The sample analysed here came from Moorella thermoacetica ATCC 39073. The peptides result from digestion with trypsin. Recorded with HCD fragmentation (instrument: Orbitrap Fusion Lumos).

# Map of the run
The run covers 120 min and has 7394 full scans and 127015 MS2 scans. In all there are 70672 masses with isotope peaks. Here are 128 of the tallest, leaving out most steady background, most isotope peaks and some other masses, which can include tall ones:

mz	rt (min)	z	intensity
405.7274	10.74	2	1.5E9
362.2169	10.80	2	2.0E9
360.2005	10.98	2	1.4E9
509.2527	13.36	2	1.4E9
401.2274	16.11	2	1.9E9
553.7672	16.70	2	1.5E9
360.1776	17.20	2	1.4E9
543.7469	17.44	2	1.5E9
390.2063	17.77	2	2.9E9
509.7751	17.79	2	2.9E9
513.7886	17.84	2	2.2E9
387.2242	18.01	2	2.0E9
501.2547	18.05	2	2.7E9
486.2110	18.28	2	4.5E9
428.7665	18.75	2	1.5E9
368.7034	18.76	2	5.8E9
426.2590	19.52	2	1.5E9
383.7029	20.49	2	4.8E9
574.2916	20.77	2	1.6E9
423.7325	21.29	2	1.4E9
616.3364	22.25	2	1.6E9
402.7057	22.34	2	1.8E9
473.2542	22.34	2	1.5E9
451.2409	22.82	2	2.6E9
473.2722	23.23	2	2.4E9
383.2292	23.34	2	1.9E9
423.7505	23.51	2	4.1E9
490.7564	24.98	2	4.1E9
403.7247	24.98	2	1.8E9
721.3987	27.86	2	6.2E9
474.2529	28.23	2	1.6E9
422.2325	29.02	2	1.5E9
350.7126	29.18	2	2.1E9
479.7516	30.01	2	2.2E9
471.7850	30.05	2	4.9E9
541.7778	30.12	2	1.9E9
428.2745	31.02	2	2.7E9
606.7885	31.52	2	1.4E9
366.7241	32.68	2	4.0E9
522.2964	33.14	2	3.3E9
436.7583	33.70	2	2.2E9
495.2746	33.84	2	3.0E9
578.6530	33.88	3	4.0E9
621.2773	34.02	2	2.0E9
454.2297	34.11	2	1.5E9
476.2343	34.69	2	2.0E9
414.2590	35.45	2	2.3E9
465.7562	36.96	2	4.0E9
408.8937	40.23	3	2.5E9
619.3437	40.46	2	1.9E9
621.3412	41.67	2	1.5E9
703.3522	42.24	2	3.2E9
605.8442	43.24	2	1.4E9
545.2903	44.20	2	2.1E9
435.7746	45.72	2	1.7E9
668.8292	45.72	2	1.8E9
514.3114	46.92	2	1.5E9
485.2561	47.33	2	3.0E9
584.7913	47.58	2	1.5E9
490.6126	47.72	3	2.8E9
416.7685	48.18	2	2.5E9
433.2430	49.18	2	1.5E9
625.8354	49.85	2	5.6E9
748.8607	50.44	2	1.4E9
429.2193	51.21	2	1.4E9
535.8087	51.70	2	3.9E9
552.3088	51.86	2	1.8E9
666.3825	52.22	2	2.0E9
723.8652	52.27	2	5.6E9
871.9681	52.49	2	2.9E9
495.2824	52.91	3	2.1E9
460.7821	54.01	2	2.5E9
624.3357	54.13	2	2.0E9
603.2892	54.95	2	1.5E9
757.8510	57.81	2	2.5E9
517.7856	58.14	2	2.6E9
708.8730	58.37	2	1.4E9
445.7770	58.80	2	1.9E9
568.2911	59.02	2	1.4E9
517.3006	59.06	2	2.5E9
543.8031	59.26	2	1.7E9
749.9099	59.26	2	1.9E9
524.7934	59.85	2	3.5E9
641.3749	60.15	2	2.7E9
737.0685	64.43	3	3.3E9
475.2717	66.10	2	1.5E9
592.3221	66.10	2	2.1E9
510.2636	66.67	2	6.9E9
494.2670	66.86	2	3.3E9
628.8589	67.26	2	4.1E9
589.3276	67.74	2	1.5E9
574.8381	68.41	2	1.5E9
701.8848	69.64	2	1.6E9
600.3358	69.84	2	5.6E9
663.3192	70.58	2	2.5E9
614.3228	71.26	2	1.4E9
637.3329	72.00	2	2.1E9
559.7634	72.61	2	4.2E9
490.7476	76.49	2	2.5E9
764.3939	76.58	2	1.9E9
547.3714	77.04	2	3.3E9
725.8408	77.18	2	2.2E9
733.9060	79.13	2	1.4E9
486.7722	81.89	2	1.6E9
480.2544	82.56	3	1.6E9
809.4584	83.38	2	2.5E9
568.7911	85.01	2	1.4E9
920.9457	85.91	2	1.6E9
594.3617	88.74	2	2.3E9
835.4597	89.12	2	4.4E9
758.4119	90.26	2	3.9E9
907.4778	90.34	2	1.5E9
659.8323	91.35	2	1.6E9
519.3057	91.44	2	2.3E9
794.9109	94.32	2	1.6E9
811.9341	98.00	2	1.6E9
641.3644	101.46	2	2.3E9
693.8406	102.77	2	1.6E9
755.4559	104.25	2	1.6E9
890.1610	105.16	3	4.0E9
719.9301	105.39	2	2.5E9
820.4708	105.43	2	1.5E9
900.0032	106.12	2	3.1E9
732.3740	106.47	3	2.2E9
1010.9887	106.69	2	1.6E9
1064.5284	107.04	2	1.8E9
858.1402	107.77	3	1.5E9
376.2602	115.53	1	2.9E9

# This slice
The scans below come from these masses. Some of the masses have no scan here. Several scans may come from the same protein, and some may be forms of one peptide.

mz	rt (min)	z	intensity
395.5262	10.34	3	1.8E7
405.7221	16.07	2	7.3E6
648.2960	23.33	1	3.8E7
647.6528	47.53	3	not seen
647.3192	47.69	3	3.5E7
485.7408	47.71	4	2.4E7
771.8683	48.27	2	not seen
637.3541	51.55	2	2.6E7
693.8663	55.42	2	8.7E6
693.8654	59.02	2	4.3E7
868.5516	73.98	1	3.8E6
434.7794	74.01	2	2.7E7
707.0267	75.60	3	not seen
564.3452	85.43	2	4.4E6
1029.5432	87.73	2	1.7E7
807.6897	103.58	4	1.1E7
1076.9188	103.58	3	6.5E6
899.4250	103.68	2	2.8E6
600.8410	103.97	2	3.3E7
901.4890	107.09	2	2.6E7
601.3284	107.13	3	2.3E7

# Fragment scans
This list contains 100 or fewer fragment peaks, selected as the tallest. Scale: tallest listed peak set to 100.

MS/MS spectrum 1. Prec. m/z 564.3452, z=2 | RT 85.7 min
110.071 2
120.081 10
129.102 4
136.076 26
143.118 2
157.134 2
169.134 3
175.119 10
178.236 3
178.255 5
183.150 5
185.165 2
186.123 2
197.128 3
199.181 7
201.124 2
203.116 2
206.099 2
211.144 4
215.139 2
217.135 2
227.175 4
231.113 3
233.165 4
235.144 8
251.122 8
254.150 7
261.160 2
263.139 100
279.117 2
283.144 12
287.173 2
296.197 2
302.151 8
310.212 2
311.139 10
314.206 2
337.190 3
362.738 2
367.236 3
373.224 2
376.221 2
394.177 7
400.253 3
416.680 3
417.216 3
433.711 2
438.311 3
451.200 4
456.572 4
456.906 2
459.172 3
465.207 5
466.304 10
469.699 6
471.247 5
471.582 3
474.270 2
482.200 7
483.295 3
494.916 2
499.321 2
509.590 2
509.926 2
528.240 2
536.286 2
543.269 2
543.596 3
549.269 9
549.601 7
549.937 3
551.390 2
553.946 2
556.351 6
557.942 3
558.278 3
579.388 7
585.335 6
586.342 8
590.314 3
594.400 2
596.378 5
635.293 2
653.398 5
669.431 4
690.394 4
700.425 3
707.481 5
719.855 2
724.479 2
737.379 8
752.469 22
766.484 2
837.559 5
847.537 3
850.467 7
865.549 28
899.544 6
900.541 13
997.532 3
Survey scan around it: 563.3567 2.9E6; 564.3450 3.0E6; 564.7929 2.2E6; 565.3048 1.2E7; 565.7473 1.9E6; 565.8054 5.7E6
Assignments: y2 (263.139) | y3 (376.221) | b3 (287.173) | b5 (483.295) | b6 (596.378) | b7 (653.398) | b8 (752.469) | b9 (865.549) | b9-H2O (847.537) | a9 (837.559) | PVL internal (310.212) | PVLG internal (367.236) | KPVL internal (438.311) | PVLGV internal (466.304) | PVLGVI internal (579.388) | Imm-F (120.081)
First choice: TGKPVLGVIPF (prob. 0.99)
Source protein: Cobyric acid synthase (cobQ, Q2RJH7)

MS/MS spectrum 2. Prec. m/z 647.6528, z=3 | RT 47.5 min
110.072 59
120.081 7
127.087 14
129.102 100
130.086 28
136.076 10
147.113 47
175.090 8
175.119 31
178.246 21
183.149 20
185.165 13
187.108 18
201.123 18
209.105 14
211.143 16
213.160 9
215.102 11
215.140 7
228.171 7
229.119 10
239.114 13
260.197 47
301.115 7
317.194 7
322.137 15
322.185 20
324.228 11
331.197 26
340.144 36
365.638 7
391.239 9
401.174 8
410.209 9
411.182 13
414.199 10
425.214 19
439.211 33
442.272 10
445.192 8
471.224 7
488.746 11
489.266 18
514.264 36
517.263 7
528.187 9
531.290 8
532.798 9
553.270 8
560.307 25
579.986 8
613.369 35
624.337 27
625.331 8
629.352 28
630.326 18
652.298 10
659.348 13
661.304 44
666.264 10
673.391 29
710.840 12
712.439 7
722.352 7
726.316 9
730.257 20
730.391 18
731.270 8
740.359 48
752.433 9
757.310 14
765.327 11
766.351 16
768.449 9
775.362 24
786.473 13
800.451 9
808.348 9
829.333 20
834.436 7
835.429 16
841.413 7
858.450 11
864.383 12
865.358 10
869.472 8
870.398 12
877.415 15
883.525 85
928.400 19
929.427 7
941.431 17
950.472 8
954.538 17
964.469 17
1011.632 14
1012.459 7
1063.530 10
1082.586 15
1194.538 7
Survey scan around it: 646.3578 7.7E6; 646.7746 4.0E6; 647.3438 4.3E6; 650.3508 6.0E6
Assignments: y1 (147.113) | y2 (260.197) | y3 (391.239) | y7 (835.429) | y8 (964.469) | y9 (1063.530) | b4 (514.264) | b6 (740.359) | b7 (877.415) | b7++ (439.211) | b8++ (488.746) | b9++ (553.270) | b11++ (661.304) | b12++ (710.840) | b13++ (775.362) | y1-H2O (129.102) | y1-NH3 (130.086) | b6-H2O (722.352) | b11-H2O++ (652.298) | b13-H2O++ (766.351) | a2 (215.140) | VETD internal (445.192) | Imm-H (110.072)
First choice: EIRDPEHVETDVEMIK selected as M+1 (prob. 0.99)
Source protein: Cobyric acid synthase (cobQ, Q2RJH7)

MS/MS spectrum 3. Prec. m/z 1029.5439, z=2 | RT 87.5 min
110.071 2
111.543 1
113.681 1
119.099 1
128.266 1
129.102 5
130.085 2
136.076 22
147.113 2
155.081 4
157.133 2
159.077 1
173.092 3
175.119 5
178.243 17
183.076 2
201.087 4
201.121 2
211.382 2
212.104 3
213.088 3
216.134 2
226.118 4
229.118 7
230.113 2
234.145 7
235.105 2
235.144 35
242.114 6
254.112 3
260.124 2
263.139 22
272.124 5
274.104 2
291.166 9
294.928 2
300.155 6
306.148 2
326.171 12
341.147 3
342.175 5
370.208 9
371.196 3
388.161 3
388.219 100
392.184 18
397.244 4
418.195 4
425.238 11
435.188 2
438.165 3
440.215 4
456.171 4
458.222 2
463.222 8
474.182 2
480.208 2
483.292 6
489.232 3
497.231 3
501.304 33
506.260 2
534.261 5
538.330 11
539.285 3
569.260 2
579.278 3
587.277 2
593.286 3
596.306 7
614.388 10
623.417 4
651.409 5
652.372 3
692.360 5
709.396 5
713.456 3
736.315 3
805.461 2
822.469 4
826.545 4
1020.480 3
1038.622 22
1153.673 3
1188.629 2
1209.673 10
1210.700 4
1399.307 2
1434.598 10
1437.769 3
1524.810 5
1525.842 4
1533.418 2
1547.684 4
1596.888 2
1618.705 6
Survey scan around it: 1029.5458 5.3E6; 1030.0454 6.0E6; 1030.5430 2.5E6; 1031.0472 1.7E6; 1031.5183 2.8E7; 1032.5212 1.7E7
Assignments: y1 (147.113) | y2 (234.145) | y3 (291.166) | y4 (388.219) | y5 (501.304) | y6 (614.388) | y7 (713.456) | y8 (826.545) | y10 (1038.622) | y12 (1209.673) | y15 (1524.810) | b2 (263.139) | b3 (392.184) | b4 (463.222) | b5 (534.261) | b7 (736.315) | b10 (1020.480) | y1-H2O (129.102) | y1-NH3 (130.085) | y2-H2O (216.134) | y4-H2O (370.208) | y4-NH3 (371.196) | y5-H2O (483.292) | a2 (235.144) | a5 (506.260) | PG internal (155.081) | AS internal (159.077) | EA-CO internal (173.092) | EA-H2O internal (183.076) | EA internal (201.087) | NP internal (212.104) | PD internal (213.088) | VE internal (229.118) | AAS internal (230.113) | PGS internal (242.114) | EAA-H2O internal (254.112) | EAA internal (272.124) | ASD internal (274.104) | VEA internal (300.155) | PDL internal (326.171) | PDLV internal (425.238) | NPDL internal (440.215) | PDLVIL internal (651.409) | Imm-Y (136.076)
First choice: YVEAASDLGNPDLVILPGSK (prob. 0.99)
Source protein: Cobyric acid synthase (cobQ, Q2RJH7)

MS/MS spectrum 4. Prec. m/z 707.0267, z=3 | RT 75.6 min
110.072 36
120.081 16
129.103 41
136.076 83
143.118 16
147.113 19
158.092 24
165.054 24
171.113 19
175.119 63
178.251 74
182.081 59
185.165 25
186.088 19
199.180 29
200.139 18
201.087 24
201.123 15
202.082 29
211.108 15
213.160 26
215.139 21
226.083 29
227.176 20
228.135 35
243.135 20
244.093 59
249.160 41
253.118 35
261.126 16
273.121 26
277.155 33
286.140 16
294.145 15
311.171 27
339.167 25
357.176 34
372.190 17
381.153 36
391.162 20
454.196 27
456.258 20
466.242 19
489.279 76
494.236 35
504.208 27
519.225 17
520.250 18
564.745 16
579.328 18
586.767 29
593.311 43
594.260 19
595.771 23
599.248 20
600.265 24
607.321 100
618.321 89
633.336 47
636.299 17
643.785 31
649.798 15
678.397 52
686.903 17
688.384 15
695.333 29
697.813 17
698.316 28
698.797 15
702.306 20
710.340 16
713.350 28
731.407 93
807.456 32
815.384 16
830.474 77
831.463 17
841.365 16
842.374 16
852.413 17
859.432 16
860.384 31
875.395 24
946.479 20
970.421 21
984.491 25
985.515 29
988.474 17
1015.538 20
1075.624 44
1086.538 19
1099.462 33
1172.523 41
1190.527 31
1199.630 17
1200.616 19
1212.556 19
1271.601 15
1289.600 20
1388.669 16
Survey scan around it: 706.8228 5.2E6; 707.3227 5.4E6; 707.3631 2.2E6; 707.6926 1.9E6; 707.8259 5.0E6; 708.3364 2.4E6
Assignments: y1 (175.119) | y5 (489.279) | y6 (618.321) | y7 (731.407) | y8 (830.474) | b5 (520.250) | b6 (633.336) | b8 (859.432) | b9 (988.474) | b11 (1190.527) | b11++ (595.771) | b12 (1289.600) | b13 (1388.669) | y1-NH3 (158.092) | b11-H2O (1172.523) | b11-H2O++ (586.767) | b12-H2O (1271.601) | b12-H2O++ (636.299) | EGV internal (286.140) | Imm-H (110.072)
First choice: LPDHGLPEEDSVVLEGVTGR (prob. 0.99)
Source protein: Cobyric acid synthase (cobQ, Q2RJH7)

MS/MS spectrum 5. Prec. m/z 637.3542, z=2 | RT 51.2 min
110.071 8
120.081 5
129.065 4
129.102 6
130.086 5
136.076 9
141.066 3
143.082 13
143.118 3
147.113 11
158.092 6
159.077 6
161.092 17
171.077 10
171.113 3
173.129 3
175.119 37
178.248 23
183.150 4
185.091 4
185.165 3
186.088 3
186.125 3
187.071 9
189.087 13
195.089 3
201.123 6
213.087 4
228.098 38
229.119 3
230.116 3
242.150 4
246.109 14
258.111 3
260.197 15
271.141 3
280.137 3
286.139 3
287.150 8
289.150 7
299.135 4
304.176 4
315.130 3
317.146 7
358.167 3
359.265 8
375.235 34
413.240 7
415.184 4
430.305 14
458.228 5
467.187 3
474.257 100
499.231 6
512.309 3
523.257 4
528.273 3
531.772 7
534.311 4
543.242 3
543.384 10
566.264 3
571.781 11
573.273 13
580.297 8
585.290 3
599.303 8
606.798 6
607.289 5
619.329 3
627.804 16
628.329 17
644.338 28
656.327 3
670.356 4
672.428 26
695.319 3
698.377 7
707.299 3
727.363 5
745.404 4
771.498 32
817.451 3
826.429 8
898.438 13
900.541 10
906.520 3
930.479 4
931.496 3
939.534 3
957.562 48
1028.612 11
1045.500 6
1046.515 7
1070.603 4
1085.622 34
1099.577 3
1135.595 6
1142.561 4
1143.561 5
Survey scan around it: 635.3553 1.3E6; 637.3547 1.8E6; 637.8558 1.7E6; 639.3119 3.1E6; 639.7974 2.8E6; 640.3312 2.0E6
Assignments: y1 (147.113) | y2 (260.197) | y3 (359.265) | y4 (430.305) | y5 (543.384) | y6 (672.428) | y7 (771.498) | y8 (900.541) | y9 (957.562) | y11 (1085.622) | b2 (189.087) | b3 (246.109) | b4 (317.146) | y1-H2O (129.102) | y1-NH3 (130.086) | y11-H2O++ (534.311) | b2-H2O (171.077) | b3-H2O (228.098) | b4-H2O (299.135) | a2 (161.092) | a4 (289.150) | GAG internal (186.088) | TGA internal (230.116) | AGE internal (258.111) | GEV internal (286.139) | GAGE internal (315.130) | VEIA internal (413.240) | GEVE internal (415.184)
First choice: STGAGEVEIAVIK (prob. 0.99)
Source protein: Cobyric acid synthase (cobQ, Q2RJH7)

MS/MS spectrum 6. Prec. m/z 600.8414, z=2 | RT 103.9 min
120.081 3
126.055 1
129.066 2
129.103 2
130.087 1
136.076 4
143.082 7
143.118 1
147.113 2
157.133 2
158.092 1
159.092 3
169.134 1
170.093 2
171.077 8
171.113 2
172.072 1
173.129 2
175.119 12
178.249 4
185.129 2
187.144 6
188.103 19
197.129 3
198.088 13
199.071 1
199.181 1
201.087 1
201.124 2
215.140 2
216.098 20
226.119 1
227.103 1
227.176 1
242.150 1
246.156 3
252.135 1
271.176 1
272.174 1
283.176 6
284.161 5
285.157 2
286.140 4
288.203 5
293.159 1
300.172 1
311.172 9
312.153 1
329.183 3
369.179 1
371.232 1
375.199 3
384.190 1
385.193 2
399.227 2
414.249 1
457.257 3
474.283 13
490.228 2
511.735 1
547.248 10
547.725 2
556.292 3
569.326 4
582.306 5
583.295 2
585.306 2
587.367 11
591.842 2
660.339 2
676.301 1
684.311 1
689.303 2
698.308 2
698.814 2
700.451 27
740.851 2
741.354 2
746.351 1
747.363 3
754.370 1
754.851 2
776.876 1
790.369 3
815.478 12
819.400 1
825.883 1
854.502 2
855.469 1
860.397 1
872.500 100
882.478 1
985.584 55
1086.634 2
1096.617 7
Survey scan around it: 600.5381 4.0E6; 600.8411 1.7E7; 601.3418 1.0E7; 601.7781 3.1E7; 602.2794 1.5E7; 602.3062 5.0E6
Assignments: y1 (175.119) | y2 (288.203) | y3 (474.283) | y4 (587.367) | y5 (700.451) | y6 (815.478) | y7 (872.500) | y8 (985.584) | y9 (1086.634) | b2 (216.098) | b3 (329.183) | y1-NH3 (158.092) | y2-NH3 (271.176) | y3-NH3 (457.257) | y7-NH3 (855.469) | b2-H2O (198.088) | b2-NH3 (199.071) | b3-H2O (311.172) | b3-NH3 (312.153) | b4-NH3 (369.179) | a2 (188.103) | IG-CO internal (143.118) | IG internal (171.113) | TI-CO internal (187.144) | TI-H2O internal (197.129) | LL-CO internal (199.181) | TI internal (215.140) | LL internal (227.176) | LW-CO internal (272.174) | IGD internal (286.140) | LW internal (300.172) | IGDL internal (399.227) | Imm-W (159.092)
First choice: NTIGDLLWLR (prob. 0.99)
Source protein: Cobyric acid synthase (cobQ, Q2RJH7)

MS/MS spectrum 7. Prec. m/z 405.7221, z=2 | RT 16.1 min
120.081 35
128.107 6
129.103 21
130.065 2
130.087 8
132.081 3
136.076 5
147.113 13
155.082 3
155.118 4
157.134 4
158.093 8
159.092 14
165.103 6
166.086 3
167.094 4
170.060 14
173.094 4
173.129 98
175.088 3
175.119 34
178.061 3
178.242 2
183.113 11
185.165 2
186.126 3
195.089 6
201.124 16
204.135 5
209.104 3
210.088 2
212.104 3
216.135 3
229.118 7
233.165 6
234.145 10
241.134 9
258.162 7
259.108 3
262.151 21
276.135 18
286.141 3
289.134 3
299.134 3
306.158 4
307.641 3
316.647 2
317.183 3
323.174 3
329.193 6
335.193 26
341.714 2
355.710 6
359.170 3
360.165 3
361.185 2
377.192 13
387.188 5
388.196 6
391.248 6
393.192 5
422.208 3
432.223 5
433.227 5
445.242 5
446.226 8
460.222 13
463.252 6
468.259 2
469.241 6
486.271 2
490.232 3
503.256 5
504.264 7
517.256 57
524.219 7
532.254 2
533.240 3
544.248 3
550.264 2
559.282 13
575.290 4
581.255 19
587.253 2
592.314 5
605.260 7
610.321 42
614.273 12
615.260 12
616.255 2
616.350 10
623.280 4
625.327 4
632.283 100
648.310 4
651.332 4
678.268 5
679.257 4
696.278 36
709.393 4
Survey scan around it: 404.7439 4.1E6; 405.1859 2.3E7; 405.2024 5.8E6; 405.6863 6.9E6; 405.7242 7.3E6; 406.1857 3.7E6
Assignments: y1 (147.113) | y2 (234.145) | y3 (335.193) | y4 (463.252) | y5 (610.321) | y6 (709.393) | b2 (201.124) | y1-H2O (129.103) | y1-NH3 (130.087) | y2-H2O (216.135) | y3-H2O (317.183) | y4-H2O (445.242) | y4-NH3 (446.226) | y5-H2O (592.314) | b2-H2O (183.113) | a2 (173.129) | Imm-F (120.081)
First choice: TVFQTSK (prob. 0.99)
Source protein: Cobyric acid synthase (cobQ, Q2RJH7)

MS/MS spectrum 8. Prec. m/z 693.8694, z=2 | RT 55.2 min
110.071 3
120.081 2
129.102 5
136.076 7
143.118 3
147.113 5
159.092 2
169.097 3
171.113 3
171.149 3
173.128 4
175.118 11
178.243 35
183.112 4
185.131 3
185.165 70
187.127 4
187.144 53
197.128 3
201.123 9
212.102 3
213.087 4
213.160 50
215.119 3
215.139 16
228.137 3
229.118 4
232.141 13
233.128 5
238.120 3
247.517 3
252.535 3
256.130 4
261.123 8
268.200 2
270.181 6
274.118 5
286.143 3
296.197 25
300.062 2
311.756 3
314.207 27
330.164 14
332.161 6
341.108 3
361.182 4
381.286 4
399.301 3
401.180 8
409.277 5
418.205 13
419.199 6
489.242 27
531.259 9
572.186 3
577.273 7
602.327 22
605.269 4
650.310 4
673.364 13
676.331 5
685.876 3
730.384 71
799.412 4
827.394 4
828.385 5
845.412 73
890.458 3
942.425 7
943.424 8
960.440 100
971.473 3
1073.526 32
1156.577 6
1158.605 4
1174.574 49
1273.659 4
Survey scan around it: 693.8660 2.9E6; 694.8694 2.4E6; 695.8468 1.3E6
Assignments: y1 (175.118) | y2 (232.141) | y3 (361.182) | y4 (418.205) | y5 (489.242) | y6 (602.327) | y7 (673.364) | y8 (730.384) | y9 (845.412) | y10 (960.440) | y11 (1073.526) | y12 (1174.574) | b2 (213.160) | b3 (314.207) | y4-NH3 (401.180) | y9-H2O (827.394) | y9-NH3 (828.385) | y10-H2O (942.425) | b3-H2O (296.197) | b4-H2O (409.277) | a2 (185.165) | VT-CO internal (173.128) | VT-H2O internal (183.112) | TL-CO internal (187.144) | TL-H2O internal (197.128) | VT internal (201.123) | TL internal (215.139) | LD internal (229.118) | TLD internal (330.164) | y10-H2O iso1 (943.424)
First choice: LVTLDDGALAGEGR (prob. 0.90)
Source protein: Cobyric acid synthase (cobQ, Q2RJH7)

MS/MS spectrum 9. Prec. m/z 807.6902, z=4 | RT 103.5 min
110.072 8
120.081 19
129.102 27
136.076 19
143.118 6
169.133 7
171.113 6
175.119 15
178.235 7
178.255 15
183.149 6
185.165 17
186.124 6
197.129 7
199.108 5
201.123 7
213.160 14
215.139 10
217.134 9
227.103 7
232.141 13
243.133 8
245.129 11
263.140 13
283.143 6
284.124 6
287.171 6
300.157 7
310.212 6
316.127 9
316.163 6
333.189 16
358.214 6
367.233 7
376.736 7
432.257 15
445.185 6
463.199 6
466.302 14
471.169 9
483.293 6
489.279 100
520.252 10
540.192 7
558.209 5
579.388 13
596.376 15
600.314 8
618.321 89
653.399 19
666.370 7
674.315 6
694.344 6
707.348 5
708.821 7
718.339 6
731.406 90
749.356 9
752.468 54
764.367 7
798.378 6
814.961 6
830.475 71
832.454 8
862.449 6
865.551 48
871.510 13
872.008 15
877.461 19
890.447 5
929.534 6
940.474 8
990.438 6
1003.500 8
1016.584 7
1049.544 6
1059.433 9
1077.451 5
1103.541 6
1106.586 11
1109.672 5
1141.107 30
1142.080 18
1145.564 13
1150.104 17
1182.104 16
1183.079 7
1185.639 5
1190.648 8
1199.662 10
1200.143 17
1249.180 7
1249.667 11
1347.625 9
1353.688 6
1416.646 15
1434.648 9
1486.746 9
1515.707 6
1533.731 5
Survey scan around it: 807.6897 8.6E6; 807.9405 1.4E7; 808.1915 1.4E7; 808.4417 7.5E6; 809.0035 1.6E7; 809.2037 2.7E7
Against scan 4, the neutral mass is about 1108.67 Da heavier. Shared peaks include scan 4's y1, y5, y6, y7 and y8. Moved by the same mass, divided by the ion's charge: scan 4's b11++ to 1150.104 (b22++ here).
Assignments: y1 (175.119) | y2 (232.141) | y3 (333.189) | y4 (432.257) | y5 (489.279) | y6 (618.321) | y7 (731.406) | y8 (830.475) | y9 (929.534) | y10 (1016.584) | y14 (1486.746) | y19++ (1003.500) | y22++ (1182.104) | b3 (287.171) | b5 (483.293) | b6 (596.376) | b7 (653.399) | b8 (752.468) | b8++ (376.736) | b9 (865.551) | b11 (1109.672) | b16++ (814.961) | b17++ (871.510) | b21++ (1106.586) | b22++ (1150.104) | b24++ (1249.180) | y3-NH3 (316.163) | y6-H2O (600.314) | b22-H2O++ (1141.107) | LG-CO internal (143.118) | PV-CO internal (169.133) | LG internal (171.113) | VL-CO internal (185.165) | GK internal (186.124) | PV internal (197.129) | PE-CO internal (199.108) | VT internal (201.123) | VL internal (213.160) | LE-CO internal (215.139) | PF-CO internal (217.134) | PE internal (227.103) | LE internal (243.133) | PF internal (245.129) | LEG internal (300.157) | PVL internal (310.212) | IPF internal (358.214) | PVLG internal (367.233) | PVLGV internal (466.302) | PDHGL internal (520.252) | PEEDS internal (558.209) | PVLGVI internal (579.388) | PFLPDH internal (707.348) | Imm-H (110.072) | Imm-F (120.081) | b17++ iso1 (872.008)
First choice: TGKPVLGVIPFLPDHGLPEEDSVVLEGVTGR (prob. 0.99)
Source protein: Cobyric acid synthase (cobQ, Q2RJH7)

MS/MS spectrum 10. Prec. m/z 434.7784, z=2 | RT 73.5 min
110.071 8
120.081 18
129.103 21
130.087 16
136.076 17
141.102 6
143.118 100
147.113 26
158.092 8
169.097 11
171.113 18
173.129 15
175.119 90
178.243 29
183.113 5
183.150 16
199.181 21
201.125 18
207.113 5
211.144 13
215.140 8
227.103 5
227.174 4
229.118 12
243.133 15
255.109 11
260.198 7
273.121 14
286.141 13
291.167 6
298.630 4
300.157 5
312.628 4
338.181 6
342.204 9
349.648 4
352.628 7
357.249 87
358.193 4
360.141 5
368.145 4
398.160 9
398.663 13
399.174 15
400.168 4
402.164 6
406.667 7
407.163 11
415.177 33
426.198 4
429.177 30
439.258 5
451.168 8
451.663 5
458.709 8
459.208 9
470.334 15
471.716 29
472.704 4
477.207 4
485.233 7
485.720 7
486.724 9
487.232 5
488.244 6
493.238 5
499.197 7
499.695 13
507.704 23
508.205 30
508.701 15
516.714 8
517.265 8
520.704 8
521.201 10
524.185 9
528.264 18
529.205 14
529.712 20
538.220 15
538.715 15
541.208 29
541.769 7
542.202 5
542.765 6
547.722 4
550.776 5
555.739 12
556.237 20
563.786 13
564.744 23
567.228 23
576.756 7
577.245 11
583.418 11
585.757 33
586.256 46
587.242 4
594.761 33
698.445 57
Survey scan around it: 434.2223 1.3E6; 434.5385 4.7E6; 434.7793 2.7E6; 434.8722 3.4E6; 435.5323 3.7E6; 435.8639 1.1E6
Assignments: y1 (147.113) | y2 (260.198) | y3 (357.249) | y4 (470.334) | y5 (583.418) | y6 (698.445) | b2 (171.113) | b3 (286.141) | y1-H2O (129.103) | y1-NH3 (130.087) | a2 (143.118) | LDL internal (342.204) | DLLP internal (439.258)
First choice: GLDLLPIK (prob. 0.99)
Source protein: Cobyric acid synthase (cobQ, Q2RJH7)

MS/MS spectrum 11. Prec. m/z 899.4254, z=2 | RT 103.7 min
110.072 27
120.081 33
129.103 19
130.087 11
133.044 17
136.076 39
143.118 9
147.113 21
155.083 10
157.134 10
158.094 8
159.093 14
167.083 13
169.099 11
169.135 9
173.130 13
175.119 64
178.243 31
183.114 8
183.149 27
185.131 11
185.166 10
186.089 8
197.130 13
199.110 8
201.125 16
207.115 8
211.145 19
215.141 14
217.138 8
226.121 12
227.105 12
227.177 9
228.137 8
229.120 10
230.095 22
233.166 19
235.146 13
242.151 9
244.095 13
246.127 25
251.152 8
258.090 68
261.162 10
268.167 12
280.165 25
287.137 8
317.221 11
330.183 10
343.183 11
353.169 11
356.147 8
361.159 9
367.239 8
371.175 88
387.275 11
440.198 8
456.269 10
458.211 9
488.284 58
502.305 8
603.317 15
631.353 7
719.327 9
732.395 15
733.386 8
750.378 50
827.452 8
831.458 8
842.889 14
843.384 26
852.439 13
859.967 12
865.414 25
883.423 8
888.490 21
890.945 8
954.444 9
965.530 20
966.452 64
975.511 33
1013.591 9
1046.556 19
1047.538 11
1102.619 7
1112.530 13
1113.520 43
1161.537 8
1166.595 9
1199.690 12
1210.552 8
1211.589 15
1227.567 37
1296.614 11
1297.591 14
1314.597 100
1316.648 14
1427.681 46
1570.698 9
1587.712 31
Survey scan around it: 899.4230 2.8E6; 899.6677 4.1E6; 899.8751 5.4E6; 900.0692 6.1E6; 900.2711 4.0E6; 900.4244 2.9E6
Assignments: y1 (175.119) | y4 (488.284) | y5 (603.317) | y6 (750.378) | y7 (865.414) | y8 (966.452) | y9 (1113.520) | y10 (1227.567) | y11 (1314.597) | y12 (1427.681) | y13 (1587.712) | y14++ (842.889) | b2 (211.145) | b3 (371.175) | y1-NH3 (158.094) | y2-NH3 (287.137) | y10-NH3 (1210.552) | y13-NH3 (1570.698) | b3-H2O (353.169) | a2 (183.149) | a3 (343.183) | AL-CO internal (157.134) | IS-CO internal (173.130) | IS-H2O internal (183.114) | AL internal (185.131) | IS internal (201.125) | PC(cam)-CO internal (230.095) | PC(cam) internal (258.090) | Imm-F (120.081) | Imm-C(cam) (133.044) | y14++ iso1 (843.384)
First choice: LPC(cam)ISNFTDFDALER (prob. 0.99)
Source protein: Cobyric acid synthase (cobQ, Q2RJH7)

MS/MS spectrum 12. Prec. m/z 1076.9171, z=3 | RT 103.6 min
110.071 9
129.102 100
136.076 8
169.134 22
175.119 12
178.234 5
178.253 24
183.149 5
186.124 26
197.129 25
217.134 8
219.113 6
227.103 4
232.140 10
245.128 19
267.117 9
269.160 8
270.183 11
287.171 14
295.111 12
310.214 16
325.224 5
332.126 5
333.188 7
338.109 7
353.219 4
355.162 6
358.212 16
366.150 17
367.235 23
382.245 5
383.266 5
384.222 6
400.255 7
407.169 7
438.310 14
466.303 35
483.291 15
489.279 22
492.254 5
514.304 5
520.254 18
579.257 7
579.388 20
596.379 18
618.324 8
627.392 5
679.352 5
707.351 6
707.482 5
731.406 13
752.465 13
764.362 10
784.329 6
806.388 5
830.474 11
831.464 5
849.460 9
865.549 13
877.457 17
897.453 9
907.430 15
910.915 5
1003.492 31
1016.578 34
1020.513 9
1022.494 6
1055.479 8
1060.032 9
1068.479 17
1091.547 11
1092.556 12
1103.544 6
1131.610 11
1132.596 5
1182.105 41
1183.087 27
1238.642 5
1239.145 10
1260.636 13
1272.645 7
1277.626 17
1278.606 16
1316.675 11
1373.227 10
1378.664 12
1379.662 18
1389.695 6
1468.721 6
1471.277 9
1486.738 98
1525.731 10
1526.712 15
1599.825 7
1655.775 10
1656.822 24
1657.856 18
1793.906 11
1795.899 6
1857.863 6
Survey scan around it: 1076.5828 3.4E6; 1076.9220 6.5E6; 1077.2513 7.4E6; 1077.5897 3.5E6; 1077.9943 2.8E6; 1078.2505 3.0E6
Assignments: y1 (175.119) | y2 (232.140) | y3 (333.188) | y5 (489.279) | y6 (618.324) | y7 (731.406) | y8 (830.474) | y10 (1016.578) | y11 (1131.610) | y12 (1260.636) | y13 (1389.695) | y14 (1486.738) | y15 (1599.825) | y16 (1656.822) | y17 (1793.906) | y17++ (897.453) | y19++ (1003.492) | y20++ (1060.032) | y22++ (1182.105) | y23++ (1238.642) | y25++ (1316.675) | y26++ (1373.227) | y28++ (1471.277) | b3 (287.171) | b4 (384.222) | b5 (483.291) | b6 (596.379) | b8 (752.465) | b9 (865.549) | y14-H2O (1468.721) | b3-H2O (269.160) | VLG internal (270.183) | PVL internal (310.214) | KPV internal (325.224) | IPF internal (358.212) | PVLG internal (367.235) | GKPV internal (382.245) | LGVI internal (383.266) | PDHG internal (407.169) | KPVL internal (438.310) | PVLGV internal (466.303) | PDHGL internal (520.254) | PVLGVI internal (579.388) | PFLPDH internal (707.351) | Imm-H (110.071) | y23++ iso1 (1239.145)
First choice: TGKPVLGVIPFLPDHGLPEEDSVVLEGVTGR selected as M+1 (prob. 0.99)
Source protein: Cobyric acid synthase (cobQ, Q2RJH7)

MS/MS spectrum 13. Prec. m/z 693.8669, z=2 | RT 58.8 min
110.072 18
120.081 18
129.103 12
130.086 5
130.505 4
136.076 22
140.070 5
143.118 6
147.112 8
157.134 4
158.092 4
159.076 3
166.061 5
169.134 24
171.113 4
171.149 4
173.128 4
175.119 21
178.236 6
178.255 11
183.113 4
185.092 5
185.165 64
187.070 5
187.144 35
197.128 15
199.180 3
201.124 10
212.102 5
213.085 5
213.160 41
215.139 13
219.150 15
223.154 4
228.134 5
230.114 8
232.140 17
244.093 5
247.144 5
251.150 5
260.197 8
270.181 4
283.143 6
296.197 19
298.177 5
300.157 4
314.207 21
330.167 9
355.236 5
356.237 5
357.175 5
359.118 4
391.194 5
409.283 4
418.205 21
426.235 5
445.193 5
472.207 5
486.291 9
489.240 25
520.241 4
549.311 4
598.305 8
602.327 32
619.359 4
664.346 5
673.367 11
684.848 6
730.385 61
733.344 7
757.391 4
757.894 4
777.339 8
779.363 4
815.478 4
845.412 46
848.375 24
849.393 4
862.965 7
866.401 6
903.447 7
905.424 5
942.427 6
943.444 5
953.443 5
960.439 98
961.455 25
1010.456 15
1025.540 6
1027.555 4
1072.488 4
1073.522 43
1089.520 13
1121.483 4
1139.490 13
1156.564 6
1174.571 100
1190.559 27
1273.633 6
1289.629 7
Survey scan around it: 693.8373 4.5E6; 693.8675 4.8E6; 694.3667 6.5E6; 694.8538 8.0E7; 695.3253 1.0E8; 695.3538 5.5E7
The same precursor as scan 8, but 4 min later. The peaks in common include that scan's y5, y6, y7, y8, y9, y10, y11 and y12.
Assignments: y1 (175.119) | y2 (232.140) | y4 (418.205) | y5 (489.240) | y6 (602.327) | y7 (673.367) | y8 (730.385) | y9 (845.412) | y10 (960.439) | y11 (1073.522) | y12 (1174.571) | y13 (1273.633) | b2 (213.160) | b3 (314.207) | y1-NH3 (158.092) | y10-H2O (942.427) | y12-H2O (1156.564) | b3-H2O (296.197) | b4-H2O (409.283) | a2 (185.165) | GE-CO internal (159.076) | VT-CO internal (173.128) | VT-H2O internal (183.113) | GE internal (187.070) | TL-CO internal (187.144) | TL-H2O internal (197.128) | VT internal (201.124) | TL internal (215.139) | DGA internal (244.093) | TLD internal (330.167) | DGAL internal (357.175) | DDGA internal (359.118) | TLDD internal (445.193)
First choice: LVTLDDGALAGEGR (prob. 0.99)
Source protein: Cobyric acid synthase (cobQ, Q2RJH7)

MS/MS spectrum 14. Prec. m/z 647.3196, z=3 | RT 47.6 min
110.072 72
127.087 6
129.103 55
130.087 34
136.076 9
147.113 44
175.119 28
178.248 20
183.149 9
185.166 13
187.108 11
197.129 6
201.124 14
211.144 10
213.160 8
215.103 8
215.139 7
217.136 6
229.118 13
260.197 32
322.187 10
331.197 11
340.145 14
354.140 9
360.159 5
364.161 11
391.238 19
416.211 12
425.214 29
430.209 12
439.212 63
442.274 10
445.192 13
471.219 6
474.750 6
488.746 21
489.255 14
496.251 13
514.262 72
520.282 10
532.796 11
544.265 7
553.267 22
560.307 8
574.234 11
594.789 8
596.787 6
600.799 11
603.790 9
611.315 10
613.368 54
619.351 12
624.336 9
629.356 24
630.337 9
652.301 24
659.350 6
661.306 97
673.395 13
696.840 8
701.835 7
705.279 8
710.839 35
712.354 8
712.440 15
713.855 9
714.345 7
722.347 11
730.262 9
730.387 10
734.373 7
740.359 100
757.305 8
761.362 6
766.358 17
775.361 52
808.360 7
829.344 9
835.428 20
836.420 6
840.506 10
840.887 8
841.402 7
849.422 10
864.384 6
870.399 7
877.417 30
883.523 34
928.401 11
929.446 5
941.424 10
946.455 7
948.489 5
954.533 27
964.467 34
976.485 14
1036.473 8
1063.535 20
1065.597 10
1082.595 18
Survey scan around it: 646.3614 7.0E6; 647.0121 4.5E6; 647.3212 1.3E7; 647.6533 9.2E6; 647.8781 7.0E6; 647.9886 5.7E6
Assignments: y1 (147.113) | y2 (260.197) | y3 (391.238) | y4 (520.282) | y5 (619.351) | y6 (734.373) | y7 (835.428) | y8 (964.467) | y9 (1063.535) | y10++ (600.799) | y12++ (713.855) | b4 (514.262) | b5 (611.315) | b6 (740.359) | b7 (877.417) | b7++ (439.212) | b8 (976.485) | b8++ (488.746) | b9++ (553.267) | b10++ (603.790) | b11++ (661.306) | b12++ (710.839) | b13++ (775.361) | b14++ (840.887) | y1-H2O (129.103) | y1-NH3 (130.087) | y8-H2O (946.455) | b4-H2O (496.251) | b6-H2O (722.347) | b7-H2O++ (430.209) | b9-H2O++ (544.265) | b10-H2O++ (594.789) | b11-H2O++ (652.301) | b12-H2O++ (701.835) | b13-H2O++ (766.358) | a2 (215.139) | a7 (849.422) | a8 (948.489) | DV-CO internal (187.108) | VE-CO internal (201.124) | DV internal (215.103) | VE internal (229.118) | VEM internal (360.159) | PEH internal (364.161) | VETD internal (445.192) | Imm-H (110.072)
First choice: EIRDPEHVETDVEMIK (prob. 0.99)
Source protein: Cobyric acid synthase (cobQ, Q2RJH7)
Probable second peptide in the scan: IVQNQVPEVLR (2+), giving y1 (175.119) | b2 (213.160) | y5 (613.368) | y6 (712.440) | y8 (954.533) | y9 (1082.595)

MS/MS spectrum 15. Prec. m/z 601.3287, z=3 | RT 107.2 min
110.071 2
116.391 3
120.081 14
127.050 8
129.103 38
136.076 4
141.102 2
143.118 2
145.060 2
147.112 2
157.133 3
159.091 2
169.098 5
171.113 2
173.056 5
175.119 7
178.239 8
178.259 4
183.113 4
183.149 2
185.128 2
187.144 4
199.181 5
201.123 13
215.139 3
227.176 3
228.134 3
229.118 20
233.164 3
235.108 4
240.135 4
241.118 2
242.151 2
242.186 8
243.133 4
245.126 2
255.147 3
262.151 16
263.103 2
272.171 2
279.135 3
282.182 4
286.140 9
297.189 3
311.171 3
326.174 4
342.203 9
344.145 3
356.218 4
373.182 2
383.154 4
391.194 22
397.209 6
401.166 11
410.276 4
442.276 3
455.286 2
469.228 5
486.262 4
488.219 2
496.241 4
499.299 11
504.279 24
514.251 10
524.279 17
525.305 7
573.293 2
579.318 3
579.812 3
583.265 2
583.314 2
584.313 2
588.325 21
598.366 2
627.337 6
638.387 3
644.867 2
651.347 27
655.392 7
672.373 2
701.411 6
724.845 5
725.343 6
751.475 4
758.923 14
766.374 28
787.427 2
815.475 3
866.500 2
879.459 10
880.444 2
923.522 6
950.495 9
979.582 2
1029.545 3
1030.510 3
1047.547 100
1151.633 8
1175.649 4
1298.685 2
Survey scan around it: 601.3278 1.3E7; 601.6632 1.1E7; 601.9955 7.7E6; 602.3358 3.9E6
Assignments: y1 (175.119) | y2 (262.151) | y3 (391.194) | y4 (504.279) | y5 (651.347) | y5++ (326.174) | y6 (766.374) | y7 (879.459) | y8 (950.495) | y9 (1047.547) | y9++ (524.279) | y10 (1175.649) | y10++ (588.325) | y11++ (644.867) | y12++ (701.411) | y13++ (758.923) | b2 (173.056) | b3 (286.140) | b4 (401.166) | b5 (514.251) | b6 (627.337) | b9 (923.522) | b11 (1151.633) | y2-NH3 (245.126) | y3-H2O (373.182) | y9-H2O (1029.545) | y10-H2O++ (579.318) | y10-NH3++ (579.812) | b4-H2O (383.154) | b5-H2O (496.241) | a2 (145.060) | PA-CO internal (141.102) | AL-CO internal (157.133) | PA internal (169.098) | AL internal (185.128) | LL-CO internal (199.181) | DL-CO internal (201.123) | LE-CO internal (215.139) | LL internal (227.176) | DL internal (229.118) | DF-CO internal (235.108) | LK internal (242.186) | LE internal (243.133) | DF internal (263.103) | PAL internal (282.182) | LDL internal (342.203) | DLD internal (344.145) | PALD internal (397.209) | LKPA internal (410.276) | LDLL internal (455.286) | Imm-F (120.081)
First choice: GDLDLLKPALDFLESR (prob. 0.99)
Source protein: Cobyric acid synthase (cobQ, Q2RJH7)

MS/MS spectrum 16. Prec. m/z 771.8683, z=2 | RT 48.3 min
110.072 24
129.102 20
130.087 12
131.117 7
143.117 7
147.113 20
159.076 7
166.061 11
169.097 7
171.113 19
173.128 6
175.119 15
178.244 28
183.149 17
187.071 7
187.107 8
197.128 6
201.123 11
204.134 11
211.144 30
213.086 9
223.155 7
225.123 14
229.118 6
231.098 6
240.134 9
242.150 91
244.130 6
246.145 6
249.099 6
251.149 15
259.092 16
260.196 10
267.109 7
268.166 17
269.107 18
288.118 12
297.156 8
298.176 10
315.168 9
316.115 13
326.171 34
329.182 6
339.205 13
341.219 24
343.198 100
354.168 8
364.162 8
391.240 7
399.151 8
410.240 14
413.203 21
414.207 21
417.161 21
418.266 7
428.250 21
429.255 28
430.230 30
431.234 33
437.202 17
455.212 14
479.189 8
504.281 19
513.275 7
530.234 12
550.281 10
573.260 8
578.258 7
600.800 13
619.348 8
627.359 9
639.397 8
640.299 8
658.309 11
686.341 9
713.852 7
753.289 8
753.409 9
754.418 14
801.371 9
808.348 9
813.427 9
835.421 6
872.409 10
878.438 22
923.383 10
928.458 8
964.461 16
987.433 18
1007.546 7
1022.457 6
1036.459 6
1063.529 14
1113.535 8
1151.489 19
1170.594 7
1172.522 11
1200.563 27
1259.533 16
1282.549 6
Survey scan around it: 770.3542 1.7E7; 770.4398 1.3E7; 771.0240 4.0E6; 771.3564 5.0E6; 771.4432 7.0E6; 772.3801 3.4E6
Assignments: y1 (147.113) | y2 (260.196) | y3 (391.240) | y5 (619.348) | y7 (835.421) | y8 (964.461) | y9 (1063.529) | y10++ (600.800) | y12++ (713.852) | b2 (213.086) | b4 (479.189) | b5 (578.258) | b7 (808.348) | b8 (923.383) | b9 (1022.457) | b10 (1151.489) | y1-H2O (129.102) | y1-NH3 (130.087) | Imm-H (110.072)
First choice: DPEHVETDVEMIK selected as M+1 (prob. 0.90)
Source protein: Cobyric acid synthase (cobQ, Q2RJH7)

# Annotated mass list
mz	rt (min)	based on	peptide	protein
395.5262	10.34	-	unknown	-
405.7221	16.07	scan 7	TVFQTSK	cobQ
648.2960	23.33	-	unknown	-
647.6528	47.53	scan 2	EIRDPEHVETDVEMIK selected as M+1	cobQ
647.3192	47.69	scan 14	EIRDPEHVETDVEMIK	cobQ
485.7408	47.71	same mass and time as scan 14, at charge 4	EIRDPEHVETDVEMIK	cobQ
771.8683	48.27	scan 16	DPEHVETDVEMIK selected as M+1	cobQ
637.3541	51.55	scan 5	STGAGEVEIAVIK	cobQ
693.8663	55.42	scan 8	LVTLDDGALAGEGR	cobQ
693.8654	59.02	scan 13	LVTLDDGALAGEGR	cobQ
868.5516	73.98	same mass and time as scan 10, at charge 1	GLDLLPIK	cobQ
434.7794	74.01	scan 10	GLDLLPIK	cobQ
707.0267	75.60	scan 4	LPDHGLPEEDSVVLEGVTGR	cobQ
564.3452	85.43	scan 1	TGKPVLGVIPF	cobQ
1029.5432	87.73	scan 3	YVEAASDLGNPDLVILPGSK	cobQ
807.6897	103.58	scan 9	TGKPVLGVIPFLPDHGLPEEDSVVLEGVTGR	cobQ
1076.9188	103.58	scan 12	TGKPVLGVIPFLPDHGLPEEDSVVLEGVTGR selected as M+1	cobQ
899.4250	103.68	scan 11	LPC(cam)ISNFTDFDALER	cobQ
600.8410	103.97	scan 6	NTIGDLLWLR	cobQ
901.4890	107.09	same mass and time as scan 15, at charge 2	GDLDLLKPALDFLESR	cobQ
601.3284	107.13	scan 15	GDLDLLKPALDFLESR	cobQ

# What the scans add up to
- Scans 1, 2, 3, 4, 5, 6, 7, 8, 9, 10, 11, 12, 13, 14, 15 and 16: 13 peptides of Cobyric acid synthase (cobQ, Q2RJH7). These scans cover residues 201-275, 283-312, 343-373 and 425-438 of its 517 residues.